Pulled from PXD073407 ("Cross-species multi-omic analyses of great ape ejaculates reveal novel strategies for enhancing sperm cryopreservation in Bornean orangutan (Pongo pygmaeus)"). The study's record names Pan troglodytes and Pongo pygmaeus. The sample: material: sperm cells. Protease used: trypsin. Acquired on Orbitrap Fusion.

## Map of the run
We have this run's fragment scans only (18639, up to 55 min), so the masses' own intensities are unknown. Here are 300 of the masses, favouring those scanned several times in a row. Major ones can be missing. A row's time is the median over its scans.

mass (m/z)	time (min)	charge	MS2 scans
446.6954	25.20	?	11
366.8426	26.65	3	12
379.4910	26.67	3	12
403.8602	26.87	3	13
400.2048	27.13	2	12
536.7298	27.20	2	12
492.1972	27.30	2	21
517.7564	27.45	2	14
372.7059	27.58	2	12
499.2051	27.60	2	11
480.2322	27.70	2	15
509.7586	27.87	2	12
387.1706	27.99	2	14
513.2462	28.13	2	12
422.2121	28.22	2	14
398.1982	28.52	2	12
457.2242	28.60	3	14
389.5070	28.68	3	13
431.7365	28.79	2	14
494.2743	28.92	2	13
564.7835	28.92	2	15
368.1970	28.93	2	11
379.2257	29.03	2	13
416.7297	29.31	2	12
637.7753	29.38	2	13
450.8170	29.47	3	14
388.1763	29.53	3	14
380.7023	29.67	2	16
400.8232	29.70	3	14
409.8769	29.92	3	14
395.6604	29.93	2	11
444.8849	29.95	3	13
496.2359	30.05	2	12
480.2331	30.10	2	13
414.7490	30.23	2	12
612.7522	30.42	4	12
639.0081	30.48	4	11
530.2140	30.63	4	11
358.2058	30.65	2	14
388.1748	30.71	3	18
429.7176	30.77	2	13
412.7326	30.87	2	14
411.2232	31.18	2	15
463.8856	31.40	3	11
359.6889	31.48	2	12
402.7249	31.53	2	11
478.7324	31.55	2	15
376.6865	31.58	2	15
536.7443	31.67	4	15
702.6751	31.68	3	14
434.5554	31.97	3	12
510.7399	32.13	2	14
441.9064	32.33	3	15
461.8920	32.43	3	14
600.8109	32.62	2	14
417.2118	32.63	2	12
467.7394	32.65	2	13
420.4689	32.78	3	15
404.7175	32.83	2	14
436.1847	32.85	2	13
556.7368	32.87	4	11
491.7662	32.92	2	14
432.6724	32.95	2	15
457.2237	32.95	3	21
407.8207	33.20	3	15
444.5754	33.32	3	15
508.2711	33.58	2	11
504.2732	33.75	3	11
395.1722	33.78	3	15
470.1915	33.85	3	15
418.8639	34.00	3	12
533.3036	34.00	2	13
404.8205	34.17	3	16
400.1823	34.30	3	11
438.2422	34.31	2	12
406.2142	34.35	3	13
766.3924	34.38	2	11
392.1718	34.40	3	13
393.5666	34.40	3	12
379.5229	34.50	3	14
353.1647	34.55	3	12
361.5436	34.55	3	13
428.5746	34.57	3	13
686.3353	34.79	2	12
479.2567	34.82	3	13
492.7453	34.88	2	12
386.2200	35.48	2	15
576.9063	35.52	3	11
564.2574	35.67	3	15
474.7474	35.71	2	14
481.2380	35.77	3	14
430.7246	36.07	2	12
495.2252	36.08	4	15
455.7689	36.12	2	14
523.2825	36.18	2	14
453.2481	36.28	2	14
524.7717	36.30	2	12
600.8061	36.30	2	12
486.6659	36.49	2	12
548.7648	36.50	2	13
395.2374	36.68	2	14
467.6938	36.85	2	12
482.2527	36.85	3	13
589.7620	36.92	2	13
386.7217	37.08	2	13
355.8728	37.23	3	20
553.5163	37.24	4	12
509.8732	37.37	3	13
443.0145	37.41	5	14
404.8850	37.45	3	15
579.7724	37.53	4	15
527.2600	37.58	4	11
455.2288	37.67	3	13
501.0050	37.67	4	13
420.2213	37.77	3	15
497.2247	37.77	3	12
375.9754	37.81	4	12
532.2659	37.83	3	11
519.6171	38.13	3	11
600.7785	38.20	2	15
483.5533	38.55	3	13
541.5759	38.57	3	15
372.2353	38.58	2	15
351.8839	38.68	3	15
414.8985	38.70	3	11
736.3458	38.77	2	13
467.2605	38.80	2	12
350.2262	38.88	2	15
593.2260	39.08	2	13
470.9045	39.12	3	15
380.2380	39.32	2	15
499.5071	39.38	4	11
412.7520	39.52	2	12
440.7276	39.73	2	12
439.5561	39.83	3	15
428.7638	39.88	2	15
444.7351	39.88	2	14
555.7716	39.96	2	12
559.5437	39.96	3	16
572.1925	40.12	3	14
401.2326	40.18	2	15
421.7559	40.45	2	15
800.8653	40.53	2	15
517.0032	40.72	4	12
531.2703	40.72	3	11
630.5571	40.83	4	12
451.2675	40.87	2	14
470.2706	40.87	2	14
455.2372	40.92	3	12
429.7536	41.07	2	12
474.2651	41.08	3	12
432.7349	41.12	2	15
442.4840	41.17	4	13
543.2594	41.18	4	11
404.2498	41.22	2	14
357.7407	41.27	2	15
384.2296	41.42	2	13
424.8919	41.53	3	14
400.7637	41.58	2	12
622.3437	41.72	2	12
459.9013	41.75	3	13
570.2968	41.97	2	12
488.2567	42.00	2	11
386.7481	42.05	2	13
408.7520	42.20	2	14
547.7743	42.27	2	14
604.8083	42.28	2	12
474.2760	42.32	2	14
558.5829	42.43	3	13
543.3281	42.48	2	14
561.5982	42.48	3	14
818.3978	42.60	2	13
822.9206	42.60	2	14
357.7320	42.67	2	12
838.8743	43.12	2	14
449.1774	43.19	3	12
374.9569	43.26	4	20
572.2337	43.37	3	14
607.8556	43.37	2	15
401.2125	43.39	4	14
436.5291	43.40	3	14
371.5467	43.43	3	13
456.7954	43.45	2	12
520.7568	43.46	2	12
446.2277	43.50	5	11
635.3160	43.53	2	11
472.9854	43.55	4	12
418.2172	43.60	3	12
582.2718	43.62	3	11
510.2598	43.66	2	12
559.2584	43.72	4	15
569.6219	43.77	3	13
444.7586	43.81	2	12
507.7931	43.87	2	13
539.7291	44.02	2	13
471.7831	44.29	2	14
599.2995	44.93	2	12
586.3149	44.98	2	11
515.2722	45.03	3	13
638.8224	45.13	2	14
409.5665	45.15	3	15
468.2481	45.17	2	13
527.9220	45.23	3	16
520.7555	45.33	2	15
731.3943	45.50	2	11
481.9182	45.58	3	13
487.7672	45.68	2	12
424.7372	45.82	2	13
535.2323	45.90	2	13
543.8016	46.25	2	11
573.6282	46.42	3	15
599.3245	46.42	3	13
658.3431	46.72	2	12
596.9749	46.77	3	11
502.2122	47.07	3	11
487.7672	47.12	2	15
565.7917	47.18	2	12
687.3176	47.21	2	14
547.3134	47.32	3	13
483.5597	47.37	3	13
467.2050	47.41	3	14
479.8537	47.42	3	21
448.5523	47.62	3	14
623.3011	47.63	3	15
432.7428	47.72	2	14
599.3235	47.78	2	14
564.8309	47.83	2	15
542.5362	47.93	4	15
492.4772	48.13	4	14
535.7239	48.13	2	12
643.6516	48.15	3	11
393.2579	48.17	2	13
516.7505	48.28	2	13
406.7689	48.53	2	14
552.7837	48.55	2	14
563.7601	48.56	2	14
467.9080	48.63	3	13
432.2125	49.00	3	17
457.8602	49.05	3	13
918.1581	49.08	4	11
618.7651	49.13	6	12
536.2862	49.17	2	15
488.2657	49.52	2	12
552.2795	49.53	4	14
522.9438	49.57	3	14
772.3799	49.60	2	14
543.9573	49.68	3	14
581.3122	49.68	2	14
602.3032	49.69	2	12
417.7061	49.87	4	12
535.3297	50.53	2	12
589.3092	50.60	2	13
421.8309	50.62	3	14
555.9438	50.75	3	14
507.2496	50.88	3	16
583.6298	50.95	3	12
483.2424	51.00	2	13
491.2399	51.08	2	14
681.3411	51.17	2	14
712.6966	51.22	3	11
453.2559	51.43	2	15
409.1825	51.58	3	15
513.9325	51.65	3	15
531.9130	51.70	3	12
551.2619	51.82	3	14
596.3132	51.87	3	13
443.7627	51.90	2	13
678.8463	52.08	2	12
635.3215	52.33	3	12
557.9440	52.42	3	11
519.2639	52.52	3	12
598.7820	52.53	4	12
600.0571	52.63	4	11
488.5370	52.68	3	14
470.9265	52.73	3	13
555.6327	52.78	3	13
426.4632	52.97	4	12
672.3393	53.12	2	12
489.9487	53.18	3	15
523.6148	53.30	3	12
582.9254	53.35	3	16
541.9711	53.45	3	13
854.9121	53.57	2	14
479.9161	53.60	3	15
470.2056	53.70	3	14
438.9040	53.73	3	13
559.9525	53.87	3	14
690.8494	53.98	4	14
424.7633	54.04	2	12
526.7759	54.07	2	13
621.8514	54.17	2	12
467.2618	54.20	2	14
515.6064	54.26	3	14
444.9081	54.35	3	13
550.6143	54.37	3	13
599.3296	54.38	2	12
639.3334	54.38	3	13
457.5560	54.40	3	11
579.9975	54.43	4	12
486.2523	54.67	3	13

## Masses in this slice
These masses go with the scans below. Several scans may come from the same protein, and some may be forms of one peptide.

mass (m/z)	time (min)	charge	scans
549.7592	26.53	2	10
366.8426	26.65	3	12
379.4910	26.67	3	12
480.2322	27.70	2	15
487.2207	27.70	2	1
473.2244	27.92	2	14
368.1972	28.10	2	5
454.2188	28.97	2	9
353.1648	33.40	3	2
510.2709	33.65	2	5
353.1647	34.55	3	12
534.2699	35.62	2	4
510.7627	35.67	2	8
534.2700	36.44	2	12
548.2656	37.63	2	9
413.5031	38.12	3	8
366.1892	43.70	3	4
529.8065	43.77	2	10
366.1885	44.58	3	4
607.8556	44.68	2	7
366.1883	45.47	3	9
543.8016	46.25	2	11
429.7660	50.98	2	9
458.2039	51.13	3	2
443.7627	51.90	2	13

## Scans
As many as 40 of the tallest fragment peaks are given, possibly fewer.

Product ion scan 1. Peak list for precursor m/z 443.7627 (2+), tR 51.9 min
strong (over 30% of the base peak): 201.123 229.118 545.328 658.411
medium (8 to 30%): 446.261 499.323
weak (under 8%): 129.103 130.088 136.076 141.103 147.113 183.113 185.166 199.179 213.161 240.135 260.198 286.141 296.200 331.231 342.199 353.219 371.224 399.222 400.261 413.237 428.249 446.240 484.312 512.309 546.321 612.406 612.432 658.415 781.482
Proposed peptide: DLIVS(fo)ALK
How sure: strong
Protein: AKAP4 isoform 1 (CK820_G0047716, A0A2J8JH75)
Fragment assignments: 129.10 [y1-H2O] | 130.09 [y1-NH3] | 147.11 [y1] | 185.17 [int IV-CO] | 201.12 [a2] | 213.16 [int IV] | 229.12 [b2] | 260.20 [y2] | 286.14 [int VS(fo)A] | 331.23 [y3] | 342.20 [b3] | 399.22 [int IVS(fo)A] | 428.25 [y4-H2O] | 446.26 [y4] | 545.33 [y5] | 658.42 [y6]

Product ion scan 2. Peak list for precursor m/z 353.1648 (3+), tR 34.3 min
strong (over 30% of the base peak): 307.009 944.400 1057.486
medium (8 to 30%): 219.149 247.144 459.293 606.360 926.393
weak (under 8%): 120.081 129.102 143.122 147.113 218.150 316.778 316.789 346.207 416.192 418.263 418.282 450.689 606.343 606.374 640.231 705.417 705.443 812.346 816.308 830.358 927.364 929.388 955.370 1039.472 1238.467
Proposed peptide: INASTDSLAK and a calcium ion in place of two protons (+37.947 Da), position not fixed by the fragments
How sure: strong
Protein: AKAP4 isoform 1 (CK820_G0047716, A0A2J8JH75)
Fragment assignments: 129.10 [y1-H2O] | 147.11 [y1] | 218.15 [y2] | 418.26 [y4] | 640.23 [b6] | 812.35 [y8-H2O] | 830.36 [y8] | 926.39 [y9-H2O] | 927.36 [y9-NH3] | 944.40 [y9] | 1057.49 [prec]

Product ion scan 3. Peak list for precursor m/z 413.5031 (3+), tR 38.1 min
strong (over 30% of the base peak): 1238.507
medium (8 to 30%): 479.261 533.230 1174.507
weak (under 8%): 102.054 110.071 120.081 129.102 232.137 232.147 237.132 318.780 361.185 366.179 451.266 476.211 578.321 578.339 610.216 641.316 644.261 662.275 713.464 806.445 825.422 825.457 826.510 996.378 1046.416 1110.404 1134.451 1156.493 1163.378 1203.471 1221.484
Proposed peptide: none found

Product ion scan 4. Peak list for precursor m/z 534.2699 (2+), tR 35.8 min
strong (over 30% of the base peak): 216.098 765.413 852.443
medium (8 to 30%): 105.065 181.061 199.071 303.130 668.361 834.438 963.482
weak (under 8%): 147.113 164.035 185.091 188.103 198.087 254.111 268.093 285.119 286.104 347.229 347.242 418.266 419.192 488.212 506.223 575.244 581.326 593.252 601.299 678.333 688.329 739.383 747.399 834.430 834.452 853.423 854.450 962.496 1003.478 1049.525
Proposed peptide: SQSPSYASLK
How sure: very strong
Protein: AKAP4 isoform 1 (CK820_G0047716, A0A2J8JH75)
Fragment assignments: 147.11 [y1] | 185.09 [int SP] | 188.10 [a2] | 198.09 [b2-H2O] | 199.07 [b2-NH3] | 216.10 [b2] | 285.12 [b3-H2O] | 286.10 [b3-NH3] | 303.13 [b3] | 347.23 [y3] | 418.27 [y4] | 419.19 [int PSYA] | 506.22 [int PSYAS] | 581.33 [y5] | 668.36 [y6] | 747.40 [y7-H2O] | 765.41 [y7] | 834.44 [y8-H2O] | 852.44 [y8] | 962.50 [y9-H2O] | 963.48 [y9-NH3]

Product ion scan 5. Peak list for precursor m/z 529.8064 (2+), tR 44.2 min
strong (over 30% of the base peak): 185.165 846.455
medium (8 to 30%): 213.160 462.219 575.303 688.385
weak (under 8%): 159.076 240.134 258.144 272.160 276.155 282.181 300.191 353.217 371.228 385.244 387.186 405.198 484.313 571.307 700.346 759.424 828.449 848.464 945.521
Proposed peptide: LVSALIGEEK
How sure: very strong
Protein: AKAP4 isoform 1 (CK820_G0047716, A0A2J8JH75)
Fragment assignments: 159.08 [int SA] | 185.17 [a2] | 213.16 [b2] | 258.14 [y2-H2O] | 272.16 [int SAL] | 276.16 [y2] | 282.18 [b3-H2O] | 300.19 [b3] | 353.22 [b4-H2O] | 371.23 [b4] | 385.24 [int SALI] | 387.19 [y3-H2O] | 405.20 [y3] | 462.22 [y4] | 484.31 [b5] | 575.30 [y5] | 688.39 [y6] | 759.42 [y7] | 828.45 [y8-H2O] | 846.46 [y8] | 945.52 [y9]

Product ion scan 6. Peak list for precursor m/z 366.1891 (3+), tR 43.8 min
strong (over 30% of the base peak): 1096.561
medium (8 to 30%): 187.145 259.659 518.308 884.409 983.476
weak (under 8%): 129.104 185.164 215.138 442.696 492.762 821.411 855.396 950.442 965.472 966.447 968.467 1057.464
Proposed peptide: LVSALIGEEK plus a calcium ion in place of two protons (+37.947 Da), site not determined
How sure: weak
Protein: AKAP4 isoform 1 (CK820_G0047716, A0A2J8JH75), if the peptide is right
Fragment assignments: 129.10 [y1-H2O] | 185.16 [a2] | 821.41 [b8] | 884.41 [y8] | 950.44 [b9] | 965.47 [y9-H2O] | 966.45 [y9-NH3] | 983.48 [y9] | 1096.56 [prec]

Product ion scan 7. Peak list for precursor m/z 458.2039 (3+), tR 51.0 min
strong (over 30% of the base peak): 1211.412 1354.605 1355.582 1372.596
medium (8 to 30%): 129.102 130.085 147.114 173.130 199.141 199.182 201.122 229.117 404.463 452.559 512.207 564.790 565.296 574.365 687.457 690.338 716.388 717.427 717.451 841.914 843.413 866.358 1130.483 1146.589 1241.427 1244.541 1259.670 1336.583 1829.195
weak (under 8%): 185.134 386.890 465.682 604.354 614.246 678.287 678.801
Proposed peptide: QNATDITEAMLK and a calcium ion in place of two protons (+37.947 Da), position not fixed by the fragments
How sure: very weak
Protein: AKAP4 isoform 1 (CK820_G0047716, A0A2J8JH75), if the peptide is right
Fragment assignments: 129.10 [y1-H2O] | 130.09 [y1-NH3] | 147.11 [y1] | 1244.54 [y11]

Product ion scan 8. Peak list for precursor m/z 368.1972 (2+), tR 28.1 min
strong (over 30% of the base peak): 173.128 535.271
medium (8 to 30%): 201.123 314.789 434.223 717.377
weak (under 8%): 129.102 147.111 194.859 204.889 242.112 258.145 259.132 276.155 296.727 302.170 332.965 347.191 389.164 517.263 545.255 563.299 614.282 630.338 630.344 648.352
Proposed peptide: SLTSAEK
How sure: very strong
Protein: AKAP4 isoform 1 (CK820_G0047716, A0A2J8JH75)
Fragment assignments: 129.10 [y1-H2O] | 147.11 [y1] | 173.13 [a2] | 201.12 [b2] | 258.15 [y2-H2O] | 276.16 [y2] | 302.17 [b3] | 347.19 [y3] | 389.16 [int TSAE] | 434.22 [y4] | 517.26 [y5-H2O] | 535.27 [y5] | 630.34 [y6-H2O] | 648.35 [y6]

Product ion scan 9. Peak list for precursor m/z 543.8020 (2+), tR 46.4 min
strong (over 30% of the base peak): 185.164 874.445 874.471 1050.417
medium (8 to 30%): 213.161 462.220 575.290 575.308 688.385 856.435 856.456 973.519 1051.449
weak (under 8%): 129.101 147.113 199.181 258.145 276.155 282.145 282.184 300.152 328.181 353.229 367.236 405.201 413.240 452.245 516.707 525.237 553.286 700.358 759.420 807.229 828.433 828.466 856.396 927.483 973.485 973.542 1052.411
Against scan 5, this peptide measures about 27.99 Da heavier. Recurring here: that scan's b2, y2, y3, y4, y5, y6 and y7. Shifted by that mass: scan 5's b3 to 328.18, y8 to 874.45, y9 to 973.52.
Proposed peptide: LVS(fo)ALIGEEK
How sure: strong
Protein: AKAP4 isoform 1 (CK820_G0047716, A0A2J8JH75)
Fragment assignments: 129.10 [y1-H2O] | 147.11 [y1] | 185.16 [a2] | 213.16 [b2] | 258.15 [y2-H2O] | 276.16 [y2] | 282.15 [int S(fo)AL-H2O] | 300.15 [int S(fo)AL] | 328.18 [b3] | 405.20 [y3] | 413.24 [int S(fo)ALI] | 462.22 [y4] | 575.31 [y5] | 688.39 [y6] | 759.42 [y7] | 856.44 [y8-H2O] | 874.45 [y8] | 973.52 [y9]

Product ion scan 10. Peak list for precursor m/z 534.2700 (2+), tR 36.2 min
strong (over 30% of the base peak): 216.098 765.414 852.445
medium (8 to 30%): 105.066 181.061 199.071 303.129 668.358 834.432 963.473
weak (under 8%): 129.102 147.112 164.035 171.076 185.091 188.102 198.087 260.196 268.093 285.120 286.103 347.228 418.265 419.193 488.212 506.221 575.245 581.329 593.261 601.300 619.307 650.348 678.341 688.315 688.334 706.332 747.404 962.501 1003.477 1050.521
Same precursor as scan 4 and at about the same time. Recurring here: scan 4's b3, y1, y3, y4, y5, y6, y7 and y8.
Proposed peptide: SQSPSYASLK
How sure: very strong
Protein: AKAP4 isoform 1 (CK820_G0047716, A0A2J8JH75)
Fragment assignments: 129.10 [y1-H2O] | 147.11 [y1] | 185.09 [int SP] | 188.10 [a2] | 198.09 [b2-H2O] | 199.07 [b2-NH3] | 216.10 [b2] | 260.20 [y2] | 285.12 [b3-H2O] | 286.10 [b3-NH3] | 303.13 [b3] | 347.23 [y3] | 418.27 [y4] | 419.19 [int PSYA] | 506.22 [int PSYAS] | 581.33 [y5] | 619.31 [int PSYASL] | 650.35 [y6-H2O] | 668.36 [y6] | 747.40 [y7-H2O] | 765.41 [y7] | 834.43 [y8-H2O] | 852.45 [y8] | 962.50 [y9-H2O] | 963.47 [y9-NH3]

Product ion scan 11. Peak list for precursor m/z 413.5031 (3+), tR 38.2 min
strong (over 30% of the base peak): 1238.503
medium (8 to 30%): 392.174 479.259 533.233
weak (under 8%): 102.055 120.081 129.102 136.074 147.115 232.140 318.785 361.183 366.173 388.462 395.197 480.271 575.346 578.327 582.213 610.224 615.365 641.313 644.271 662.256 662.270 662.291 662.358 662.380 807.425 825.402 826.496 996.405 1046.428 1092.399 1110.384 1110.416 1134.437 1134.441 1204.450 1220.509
Proposed peptide: not identified

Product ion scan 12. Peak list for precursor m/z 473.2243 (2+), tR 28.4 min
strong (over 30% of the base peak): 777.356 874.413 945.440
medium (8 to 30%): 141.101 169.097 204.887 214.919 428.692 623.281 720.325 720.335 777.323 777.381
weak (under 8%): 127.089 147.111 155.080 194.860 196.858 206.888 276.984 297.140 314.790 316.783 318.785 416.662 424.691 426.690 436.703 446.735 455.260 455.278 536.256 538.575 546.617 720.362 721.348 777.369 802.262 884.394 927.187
Proposed peptide: APGPSTC(cam)QK
How sure: very strong
Protein: AKAP4 isoform 1 (CK820_G0047716, A0A2J8JH75)
Fragment assignments: 141.10 [a2] | 147.11 [y1] | 155.08 [int PG] | 169.10 [b2] | 536.26 [y4] | 623.28 [y5] | 720.34 [y6] | 777.36 [y7] | 874.41 [y8] | 945.44 [prec]

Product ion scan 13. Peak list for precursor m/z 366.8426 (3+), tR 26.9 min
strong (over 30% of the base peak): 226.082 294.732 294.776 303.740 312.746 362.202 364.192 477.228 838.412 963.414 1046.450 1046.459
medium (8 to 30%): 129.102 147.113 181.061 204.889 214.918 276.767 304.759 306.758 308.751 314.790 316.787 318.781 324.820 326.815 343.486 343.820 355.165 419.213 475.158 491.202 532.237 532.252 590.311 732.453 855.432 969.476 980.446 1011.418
Proposed peptide: ENQHLDSQK
How sure: very strong
Protein: AKAP4 isoform 1 (CK820_G0047716, A0A2J8JH75)
Fragment assignments: 129.10 [y1-H2O] | 147.11 [y1] | 226.08 [b2-H2O] | 362.20 [y3] | 364.19 [y6++] | 419.21 [y7-H2O++] | 477.23 [y4] | 491.20 [b4-H2O] | 590.31 [y5] | 838.41 [y7-NH3] | 855.43 [y7] | 969.48 [y8]

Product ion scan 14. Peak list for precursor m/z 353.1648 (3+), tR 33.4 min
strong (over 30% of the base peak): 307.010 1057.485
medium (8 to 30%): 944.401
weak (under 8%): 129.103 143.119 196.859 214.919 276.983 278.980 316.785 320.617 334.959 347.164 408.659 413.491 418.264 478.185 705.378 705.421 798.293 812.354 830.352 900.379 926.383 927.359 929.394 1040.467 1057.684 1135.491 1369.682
Proposed peptide: INASTDSLAK + a calcium ion in place of two protons (+37.947 Da) (site open)
How sure: weak
Protein: AKAP4 isoform 1 (CK820_G0047716, A0A2J8JH75), if the peptide is right
Fragment assignments: 129.10 [y1-H2O] | 347.16 [prec-H2O+++] | 418.26 [y4] | 812.35 [y8-H2O] | 830.35 [y8] | 926.38 [y9-H2O] | 927.36 [y9-NH3] | 944.40 [y9] | 1057.49 [prec]

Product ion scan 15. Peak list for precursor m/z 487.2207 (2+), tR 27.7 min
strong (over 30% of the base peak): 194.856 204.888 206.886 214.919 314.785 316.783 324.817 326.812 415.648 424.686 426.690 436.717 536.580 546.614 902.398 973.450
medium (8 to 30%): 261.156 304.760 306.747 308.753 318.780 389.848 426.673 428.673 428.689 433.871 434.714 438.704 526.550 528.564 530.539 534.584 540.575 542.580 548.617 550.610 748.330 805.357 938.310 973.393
Proposed peptide: APGPS(fo)TC(cam)QK
How sure: very weak
Could also be: APGPST(fo)C(cam)QK, very weak
The doubt is over which residue is modified.
Protein: AKAP4 isoform 1 (CK820_G0047716, A0A2J8JH75), if the peptide is right
Fragment assignments for the leading candidate: 748.33 [y6] | 805.36 [y7] | 902.40 [y8]

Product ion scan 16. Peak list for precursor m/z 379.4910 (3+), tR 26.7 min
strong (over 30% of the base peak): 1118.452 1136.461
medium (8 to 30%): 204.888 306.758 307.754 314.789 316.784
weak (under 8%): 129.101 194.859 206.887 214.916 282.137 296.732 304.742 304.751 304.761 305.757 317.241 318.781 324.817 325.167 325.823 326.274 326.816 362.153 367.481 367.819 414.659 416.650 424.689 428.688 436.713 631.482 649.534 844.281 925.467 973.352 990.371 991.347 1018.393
Proposed peptide: none found

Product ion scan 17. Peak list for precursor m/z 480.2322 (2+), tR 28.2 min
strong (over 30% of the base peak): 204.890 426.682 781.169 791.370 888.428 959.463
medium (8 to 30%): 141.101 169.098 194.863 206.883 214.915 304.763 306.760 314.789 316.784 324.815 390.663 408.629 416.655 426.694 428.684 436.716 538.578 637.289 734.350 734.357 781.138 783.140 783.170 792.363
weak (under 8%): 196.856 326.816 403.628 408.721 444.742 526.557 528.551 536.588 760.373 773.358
Against scan 12, this peptide measures about 14.02 Da heavier. The peaks in common include that scan's b2. Shifted by that mass: scan 12's y5 to 637.29, y6 to 734.35, y7 to 791.37, y8 to 888.43.
Proposed peptide: APGPSTC(pam)QK
How sure: moderate
Protein: AKAP4 isoform 1 (CK820_G0047716, A0A2J8JH75), if the peptide is right
Fragment assignments: 141.10 [a2] | 169.10 [b2] | 637.29 [y5] | 734.35 [y6] | 773.36 [y7-H2O] | 791.37 [y7] | 888.43 [y8] | 959.46 [prec]

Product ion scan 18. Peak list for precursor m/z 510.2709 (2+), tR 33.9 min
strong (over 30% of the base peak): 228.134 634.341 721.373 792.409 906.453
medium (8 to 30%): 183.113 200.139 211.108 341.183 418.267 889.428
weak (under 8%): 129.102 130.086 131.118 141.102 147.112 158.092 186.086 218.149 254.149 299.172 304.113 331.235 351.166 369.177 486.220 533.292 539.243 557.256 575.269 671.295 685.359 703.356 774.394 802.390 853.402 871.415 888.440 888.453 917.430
Against scan 2, the neutral mass is about 37.95 Da lighter. Shared peaks include scan 2's y1, y2 and y4. Moved by the same mass: that scan's y8 to 792.41, y9 to 906.45.
Proposed peptide: INASTDSLAK
How sure: very strong
Protein: AKAP4 isoform 1 (CK820_G0047716, A0A2J8JH75)
Fragment assignments: 129.10 [y1-H2O] | 130.09 [y1-NH3] | 147.11 [y1] | 158.09 [int NA-CO] | 186.09 [int NA] | 200.14 [a2] | 211.11 [b2-NH3] | 218.15 [y2] | 228.13 [b2] | 299.17 [b3] | 304.11 [int STD] | 331.24 [y3] | 369.18 [b4-NH3] | 418.27 [y4] | 533.29 [y5] | 634.34 [y6] | 671.30 [b7-H2O] | 703.36 [y7-H2O] | 721.37 [y7] | 774.39 [y8-H2O] | 792.41 [y8] | 802.39 [b8] | 888.44 [y9-H2O] | 889.43 [y9-NH3] | 906.45 [y9]

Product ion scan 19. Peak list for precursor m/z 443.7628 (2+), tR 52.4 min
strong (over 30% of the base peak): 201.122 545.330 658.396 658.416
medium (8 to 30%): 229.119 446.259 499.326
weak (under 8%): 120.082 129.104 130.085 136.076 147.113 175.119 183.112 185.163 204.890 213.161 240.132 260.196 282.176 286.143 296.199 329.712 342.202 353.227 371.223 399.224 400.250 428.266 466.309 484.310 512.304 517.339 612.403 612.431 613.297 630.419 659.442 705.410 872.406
Same precursor as scan 1. Recurring here: that scan's b2, b3, y1, y2, y4, y5 and y6.
Proposed peptide: DLIVS(fo)ALK
How sure: strong
Protein: AKAP4 isoform 1 (CK820_G0047716, A0A2J8JH75)
Fragment assignments: 129.10 [y1-H2O] | 130.09 [y1-NH3] | 147.11 [y1] | 201.12 [a2] | 213.16 [int IV] | 229.12 [b2] | 260.20 [y2] | 286.14 [int VS(fo)A] | 329.71 [y6++] | 342.20 [b3] | 399.22 [int IVS(fo)A] | 446.26 [y4] | 545.33 [y5] | 658.42 [y6]

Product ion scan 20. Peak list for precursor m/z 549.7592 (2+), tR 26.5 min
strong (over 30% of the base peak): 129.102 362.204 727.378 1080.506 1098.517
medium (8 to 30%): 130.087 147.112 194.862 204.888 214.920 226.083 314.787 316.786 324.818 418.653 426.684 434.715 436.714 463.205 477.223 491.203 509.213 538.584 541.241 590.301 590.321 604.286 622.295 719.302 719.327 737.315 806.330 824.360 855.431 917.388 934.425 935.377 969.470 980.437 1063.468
The same neutral mass as scan 13, in a different charge state and at about the same time. Shared peaks include scan 13's y1, y3, y4, y5, y7 and y8.
Proposed peptide: ENQHLDSQK
How sure: very strong
Protein: AKAP4 isoform 1 (CK820_G0047716, A0A2J8JH75)
Fragment assignments: 129.10 [y1-H2O] | 130.09 [y1-NH3] | 147.11 [y1] | 226.08 [b2-H2O] | 362.20 [y3] | 477.22 [y4] | 491.20 [b4-H2O] | 509.21 [b4] | 541.24 [prec-NH3++] | 590.32 [y5] | 604.29 [b5-H2O] | 622.30 [b5] | 719.30 [b6-H2O] | 727.38 [y6] | 737.32 [b6] | 806.33 [b7-H2O] | 824.36 [b7] | 855.43 [y7] | 935.38 [b8-NH3] | 969.47 [y8] | 1098.52 [prec]

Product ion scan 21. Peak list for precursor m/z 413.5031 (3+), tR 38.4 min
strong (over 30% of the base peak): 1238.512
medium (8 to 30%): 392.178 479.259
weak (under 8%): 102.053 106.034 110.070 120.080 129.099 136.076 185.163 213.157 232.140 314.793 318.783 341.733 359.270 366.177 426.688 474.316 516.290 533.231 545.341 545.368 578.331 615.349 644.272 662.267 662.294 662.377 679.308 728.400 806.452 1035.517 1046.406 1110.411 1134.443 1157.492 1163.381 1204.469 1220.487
Proposed peptide: unknown

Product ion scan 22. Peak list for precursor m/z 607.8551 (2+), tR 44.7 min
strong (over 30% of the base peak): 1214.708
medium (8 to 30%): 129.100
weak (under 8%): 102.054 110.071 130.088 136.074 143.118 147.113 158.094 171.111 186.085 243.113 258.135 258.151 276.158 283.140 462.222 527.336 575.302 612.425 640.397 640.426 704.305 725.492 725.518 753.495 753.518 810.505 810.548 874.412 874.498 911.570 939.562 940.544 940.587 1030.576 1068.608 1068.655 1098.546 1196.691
Compared with scan 5, this peptide measures about 156.10 Da heavier. Recurring here: scan 5's y2, y4 and y5. Shifted by that mass: that scan's b4 to 527.34 (b5 here), b5 to 640.43 (b6 here).
Proposed peptide: RLVSALIGEEK
How sure: very strong
Protein: AKAP4 isoform 1 (CK820_G0047716, A0A2J8JH75)
Fragment assignments: 102.05 [imm E] | 130.09 [y1-NH3] | 147.11 [y1] | 276.16 [y2] | 462.22 [y4] | 527.34 [b5] | 575.30 [y5] | 640.43 [b6] | 753.50 [b7] | 810.51 [b8] | 911.57 [a9] | 939.56 [b9] | 1068.61 [b10] | 1214.71 [prec]

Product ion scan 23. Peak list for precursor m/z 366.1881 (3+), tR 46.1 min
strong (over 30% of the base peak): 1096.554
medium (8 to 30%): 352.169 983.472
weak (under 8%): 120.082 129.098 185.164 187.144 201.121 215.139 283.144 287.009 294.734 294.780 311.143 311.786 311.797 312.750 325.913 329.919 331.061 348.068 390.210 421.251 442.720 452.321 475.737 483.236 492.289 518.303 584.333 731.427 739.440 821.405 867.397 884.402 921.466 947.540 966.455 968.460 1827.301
Proposed peptide: unidentified

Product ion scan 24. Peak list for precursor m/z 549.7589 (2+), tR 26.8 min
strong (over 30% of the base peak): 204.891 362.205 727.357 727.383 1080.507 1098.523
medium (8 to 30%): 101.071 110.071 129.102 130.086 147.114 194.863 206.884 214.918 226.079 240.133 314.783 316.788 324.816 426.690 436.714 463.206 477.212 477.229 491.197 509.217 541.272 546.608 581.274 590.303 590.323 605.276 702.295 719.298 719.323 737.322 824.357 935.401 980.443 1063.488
Same precursor as scan 20 and at about the same time. Recurring here: that scan's b4, b6, b7, y1, y3, y4, y5 and y6.
Proposed peptide: ENQHLDSQK
How sure: very strong
Protein: AKAP4 isoform 1 (CK820_G0047716, A0A2J8JH75)
Fragment assignments: 101.07 [imm Q] | 110.07 [imm H] | 129.10 [y1-H2O] | 130.09 [y1-NH3] | 147.11 [y1] | 226.08 [b2-H2O] | 362.21 [y3] | 477.23 [y4] | 491.20 [b4-H2O] | 509.22 [b4] | 590.32 [y5] | 605.28 [b5-NH3] | 719.32 [b6-H2O] | 727.38 [y6] | 737.32 [b6] | 824.36 [b7] | 935.40 [b8-NH3] | 1098.52 [prec]

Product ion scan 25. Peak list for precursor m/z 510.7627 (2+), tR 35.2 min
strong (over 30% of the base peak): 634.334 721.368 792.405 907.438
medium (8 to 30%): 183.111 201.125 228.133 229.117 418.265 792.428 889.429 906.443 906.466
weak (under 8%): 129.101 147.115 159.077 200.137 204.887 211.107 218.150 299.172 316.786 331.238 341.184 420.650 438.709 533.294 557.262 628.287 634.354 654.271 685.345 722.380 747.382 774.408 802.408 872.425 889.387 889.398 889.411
Proposed peptide: INASTDSLAK at M+1
How sure: moderate
Could also be: IN(deam)ASTDSLAK, very weak
A deamidated peptide is hard to tell from a heavier isotope of the unmodified one.
Protein: AKAP4 isoform 1 (CK820_G0047716, A0A2J8JH75)
Fragment assignments for the leading candidate: 129.10 [y1-H2O] | 147.12 [y1] | 159.08 [int AS] | 200.14 [a2] | 201.13 [y2-NH3] | 211.11 [b2-NH3] | 218.15 [y2] | 228.13 [b2] | 299.17 [b3] | 331.24 [y3] | 418.27 [y4] | 533.29 [y5] | 634.33 [y6] | 721.37 [y7] | 774.41 [y8-H2O] | 792.41 [y8] | 802.41 [b8] | 889.43 [y9-NH3] | 906.44 [y9]

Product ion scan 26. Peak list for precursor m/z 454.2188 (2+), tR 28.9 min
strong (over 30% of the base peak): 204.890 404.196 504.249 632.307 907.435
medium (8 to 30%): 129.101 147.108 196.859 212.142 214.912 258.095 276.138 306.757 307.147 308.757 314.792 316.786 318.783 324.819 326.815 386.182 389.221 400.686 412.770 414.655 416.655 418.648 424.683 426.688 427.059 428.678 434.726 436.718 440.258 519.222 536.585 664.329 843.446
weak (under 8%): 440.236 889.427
Proposed peptide: M(ox)KLDPC(cam)K
How sure: very strong
Protein: AKAP4 isoform 1 (CK820_G0047716, A0A2J8JH75)
Fragment assignments: 129.10 [y1-H2O] | 276.14 [b2] | 307.15 [y2] | 389.22 [b3] | 404.20 [y3] | 504.25 [b4] | 519.22 [y4] | 632.31 [y5] | 907.44 [prec]

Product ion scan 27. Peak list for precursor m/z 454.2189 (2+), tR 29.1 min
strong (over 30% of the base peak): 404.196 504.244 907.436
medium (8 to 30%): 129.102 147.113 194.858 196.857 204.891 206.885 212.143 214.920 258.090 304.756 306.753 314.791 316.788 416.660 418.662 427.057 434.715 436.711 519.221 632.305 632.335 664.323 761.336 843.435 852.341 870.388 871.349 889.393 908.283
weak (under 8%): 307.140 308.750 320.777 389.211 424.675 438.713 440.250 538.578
The same precursor as scan 26 and at about the same time. The peaks in common include that scan's b4, y2, y3, y4 and y5.
Proposed peptide: M(ox)KLDPC(cam)K
How sure: very strong
Protein: AKAP4 isoform 1 (CK820_G0047716, A0A2J8JH75)
Fragment assignments: 129.10 [y1-H2O] | 147.11 [y1] | 307.14 [y2] | 404.20 [y3] | 440.25 [b4-CH4SO] | 504.24 [b4] | 519.22 [y4] | 632.31 [y5] | 761.34 [b6] | 907.44 [prec]

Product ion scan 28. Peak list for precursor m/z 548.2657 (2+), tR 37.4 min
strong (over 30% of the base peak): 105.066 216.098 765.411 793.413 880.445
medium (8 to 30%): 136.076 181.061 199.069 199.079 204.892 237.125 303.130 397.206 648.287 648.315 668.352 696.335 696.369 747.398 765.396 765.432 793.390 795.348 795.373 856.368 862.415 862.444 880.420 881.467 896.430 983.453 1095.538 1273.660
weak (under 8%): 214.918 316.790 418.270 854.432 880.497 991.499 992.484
Proposed peptide: SQSPS(fo)YASLK
How sure: very weak
Protein: AKAP4 isoform 1 (CK820_G0047716, A0A2J8JH75), if the peptide is right
Fragment assignments: 136.08 [imm Y] | 199.07 [b2-NH3] | 216.10 [b2] | 303.13 [b3] | 397.21 [y7++] | 418.27 [y4] | 696.37 [y6] | 793.41 [y7] | 862.44 [y8-H2O] | 880.45 [y8] | 1095.54 [prec]

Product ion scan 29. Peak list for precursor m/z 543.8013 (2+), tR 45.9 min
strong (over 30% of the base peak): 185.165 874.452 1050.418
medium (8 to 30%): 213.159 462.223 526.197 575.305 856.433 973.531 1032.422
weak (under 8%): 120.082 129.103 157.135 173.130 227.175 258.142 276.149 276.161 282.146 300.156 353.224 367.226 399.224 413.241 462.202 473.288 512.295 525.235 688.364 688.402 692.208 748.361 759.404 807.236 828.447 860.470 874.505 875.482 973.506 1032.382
The same precursor as scan 9. The peaks in common include scan 9's b2, y2, y4, y5, y8 and y9.
Proposed peptide: LVS(fo)ALIGEEK
How sure: strong
Protein: AKAP4 isoform 1 (CK820_G0047716, A0A2J8JH75)
Fragment assignments: 129.10 [y1-H2O] | 185.17 [a2] | 213.16 [b2] | 227.18 [int LI] | 258.14 [y2-H2O] | 276.16 [y2] | 282.15 [int S(fo)AL-H2O] | 300.16 [int S(fo)AL] | 399.22 [b4] | 413.24 [int S(fo)ALI] | 462.22 [y4] | 575.31 [y5] | 856.43 [y8-H2O] | 874.45 [y8] | 973.53 [y9]

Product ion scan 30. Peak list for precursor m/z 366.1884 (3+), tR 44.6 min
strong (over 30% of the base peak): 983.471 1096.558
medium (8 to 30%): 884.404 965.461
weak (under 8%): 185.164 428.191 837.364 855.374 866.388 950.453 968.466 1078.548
Proposed peptide: LVSALIGEEK, carrying a calcium ion in place of two protons (+37.947 Da) at an undetermined site
How sure: weak
Protein: AKAP4 isoform 1 (CK820_G0047716, A0A2J8JH75), if the peptide is right
Fragment assignments: 185.16 [a2] | 866.39 [y8-H2O] | 884.40 [y8] | 950.45 [b9] | 965.46 [y9-H2O] | 983.47 [y9] | 1096.56 [prec]

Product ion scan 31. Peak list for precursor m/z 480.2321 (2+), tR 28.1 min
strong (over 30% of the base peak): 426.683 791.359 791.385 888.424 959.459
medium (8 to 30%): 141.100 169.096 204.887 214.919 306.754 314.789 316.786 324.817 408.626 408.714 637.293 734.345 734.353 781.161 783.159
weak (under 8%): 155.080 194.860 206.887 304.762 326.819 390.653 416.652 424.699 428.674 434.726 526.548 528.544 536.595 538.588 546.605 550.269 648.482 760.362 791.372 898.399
Against scan 12, this peptide measures about 14.02 Da heavier. The peaks in common include that scan's b2. Moved by the same mass: scan 12's y4 to 550.27, y5 to 637.29, y6 to 734.35, y7 to 791.37, y8 to 888.42.
Proposed peptide: APGPSTC(pam)QK
How sure: moderate
Protein: AKAP4 isoform 1 (CK820_G0047716, A0A2J8JH75), if the peptide is right
Fragment assignments: 141.10 [a2] | 169.10 [b2] | 550.27 [y4] | 637.29 [y5] | 734.35 [y6] | 791.37 [y7] | 888.42 [y8] | 959.46 [prec]

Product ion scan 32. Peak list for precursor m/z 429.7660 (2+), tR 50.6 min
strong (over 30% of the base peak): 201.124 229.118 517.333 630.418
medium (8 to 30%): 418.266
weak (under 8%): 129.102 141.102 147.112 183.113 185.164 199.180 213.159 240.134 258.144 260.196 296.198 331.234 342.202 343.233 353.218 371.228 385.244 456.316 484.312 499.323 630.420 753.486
Relative to scan 1, the neutral mass is about 27.99 Da lighter. Shared peaks include scan 1's b2, b3, y1, y2 and y3. Moved by the same mass: scan 1's y4 to 418.27, y5 to 517.33, y6 to 630.42.
Proposed peptide: DLIVSALK
How sure: very strong
Protein: AKAP4 isoform 1 (CK820_G0047716, A0A2J8JH75)
Fragment assignments: 129.10 [y1-H2O] | 147.11 [y1] | 185.16 [int IV-CO] | 201.12 [a2] | 213.16 [int IV] | 229.12 [b2] | 240.13 [int VSA-H2O] | 258.14 [int VSA] | 260.20 [y2] | 331.23 [y3] | 342.20 [b3] | 371.23 [int IVSA] | 418.27 [y4] | 499.32 [y5-H2O] | 517.33 [y5] | 630.42 [y6]

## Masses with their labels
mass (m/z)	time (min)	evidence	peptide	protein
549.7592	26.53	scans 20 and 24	ENQHLDSQK	AKAP4 isoform 1 (A0A2J8JH75)
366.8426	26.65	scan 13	ENQHLDSQK	AKAP4 isoform 1 (A0A2J8JH75)
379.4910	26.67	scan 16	unlabelled	-
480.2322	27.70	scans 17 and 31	APGPSTC(pam)QK (uncertain)	AKAP4 isoform 1 (A0A2J8JH75), if the peptide is right
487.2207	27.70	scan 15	APGPS(fo)TC(cam)QK (only a guess)	AKAP4 isoform 1 (A0A2J8JH75), if the peptide is right
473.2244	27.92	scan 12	APGPSTC(cam)QK	AKAP4 isoform 1 (A0A2J8JH75)
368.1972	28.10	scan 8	SLTSAEK	AKAP4 isoform 1 (A0A2J8JH75)
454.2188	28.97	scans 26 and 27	M(ox)KLDPC(cam)K	AKAP4 isoform 1 (A0A2J8JH75)
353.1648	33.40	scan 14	INASTDSLAK plus a calcium ion in place of two protons (+37.947 Da), site not determined (only a guess)	AKAP4 isoform 1 (A0A2J8JH75), if the peptide is right
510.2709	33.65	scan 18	INASTDSLAK	AKAP4 isoform 1 (A0A2J8JH75)
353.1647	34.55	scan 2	INASTDSLAK and a calcium ion in place of two protons (+37.947 Da), position not fixed by the fragments	AKAP4 isoform 1 (A0A2J8JH75)
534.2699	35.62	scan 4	SQSPSYASLK	AKAP4 isoform 1 (A0A2J8JH75)
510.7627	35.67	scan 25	INASTDSLAK at M+1 (uncertain)	AKAP4 isoform 1 (A0A2J8JH75)
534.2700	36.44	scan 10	SQSPSYASLK	AKAP4 isoform 1 (A0A2J8JH75)
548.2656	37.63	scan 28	SQSPS(fo)YASLK (only a guess)	AKAP4 isoform 1 (A0A2J8JH75), if the peptide is right
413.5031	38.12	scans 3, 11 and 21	unlabelled	-
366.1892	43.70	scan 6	LVSALIGEEK plus a calcium ion in place of two protons (+37.947 Da), site not determined (only a guess)	AKAP4 isoform 1 (A0A2J8JH75), if the peptide is right
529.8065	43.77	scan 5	LVSALIGEEK	AKAP4 isoform 1 (A0A2J8JH75)
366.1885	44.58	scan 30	LVSALIGEEK, carrying a calcium ion in place of two protons (+37.947 Da) at an undetermined site (only a guess)	AKAP4 isoform 1 (A0A2J8JH75), if the peptide is right
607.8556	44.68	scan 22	RLVSALIGEEK	AKAP4 isoform 1 (A0A2J8JH75)
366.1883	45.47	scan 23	unlabelled	-
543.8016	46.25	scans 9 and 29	LVS(fo)ALIGEEK	AKAP4 isoform 1 (A0A2J8JH75)
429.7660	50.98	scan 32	DLIVSALK	AKAP4 isoform 1 (A0A2J8JH75)
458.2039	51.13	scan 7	QNATDITEAMLK plus a calcium ion in place of two protons (+37.947 Da), site not determined (only a guess)	AKAP4 isoform 1 (A0A2J8JH75), if the peptide is right
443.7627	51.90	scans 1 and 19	DLIVS(fo)ALK	AKAP4 isoform 1 (A0A2J8JH75)

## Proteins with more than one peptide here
- Scans 1, 2, 4, 5, 8, 9, 10, 12, 13, 18, 19, 20, 22, 24, 25, 26, 27, 29 and 32: 9 peptides of AKAP4 isoform 1 (CK820_G0047716, A0A2J8JH75). These scans cover residues 429-439, 443-452, 482-495, 533-550 and 606-623 of its 854 residues. Scans 6, 7, 14, 15, 17, 28, 30 and 31 may belong here too.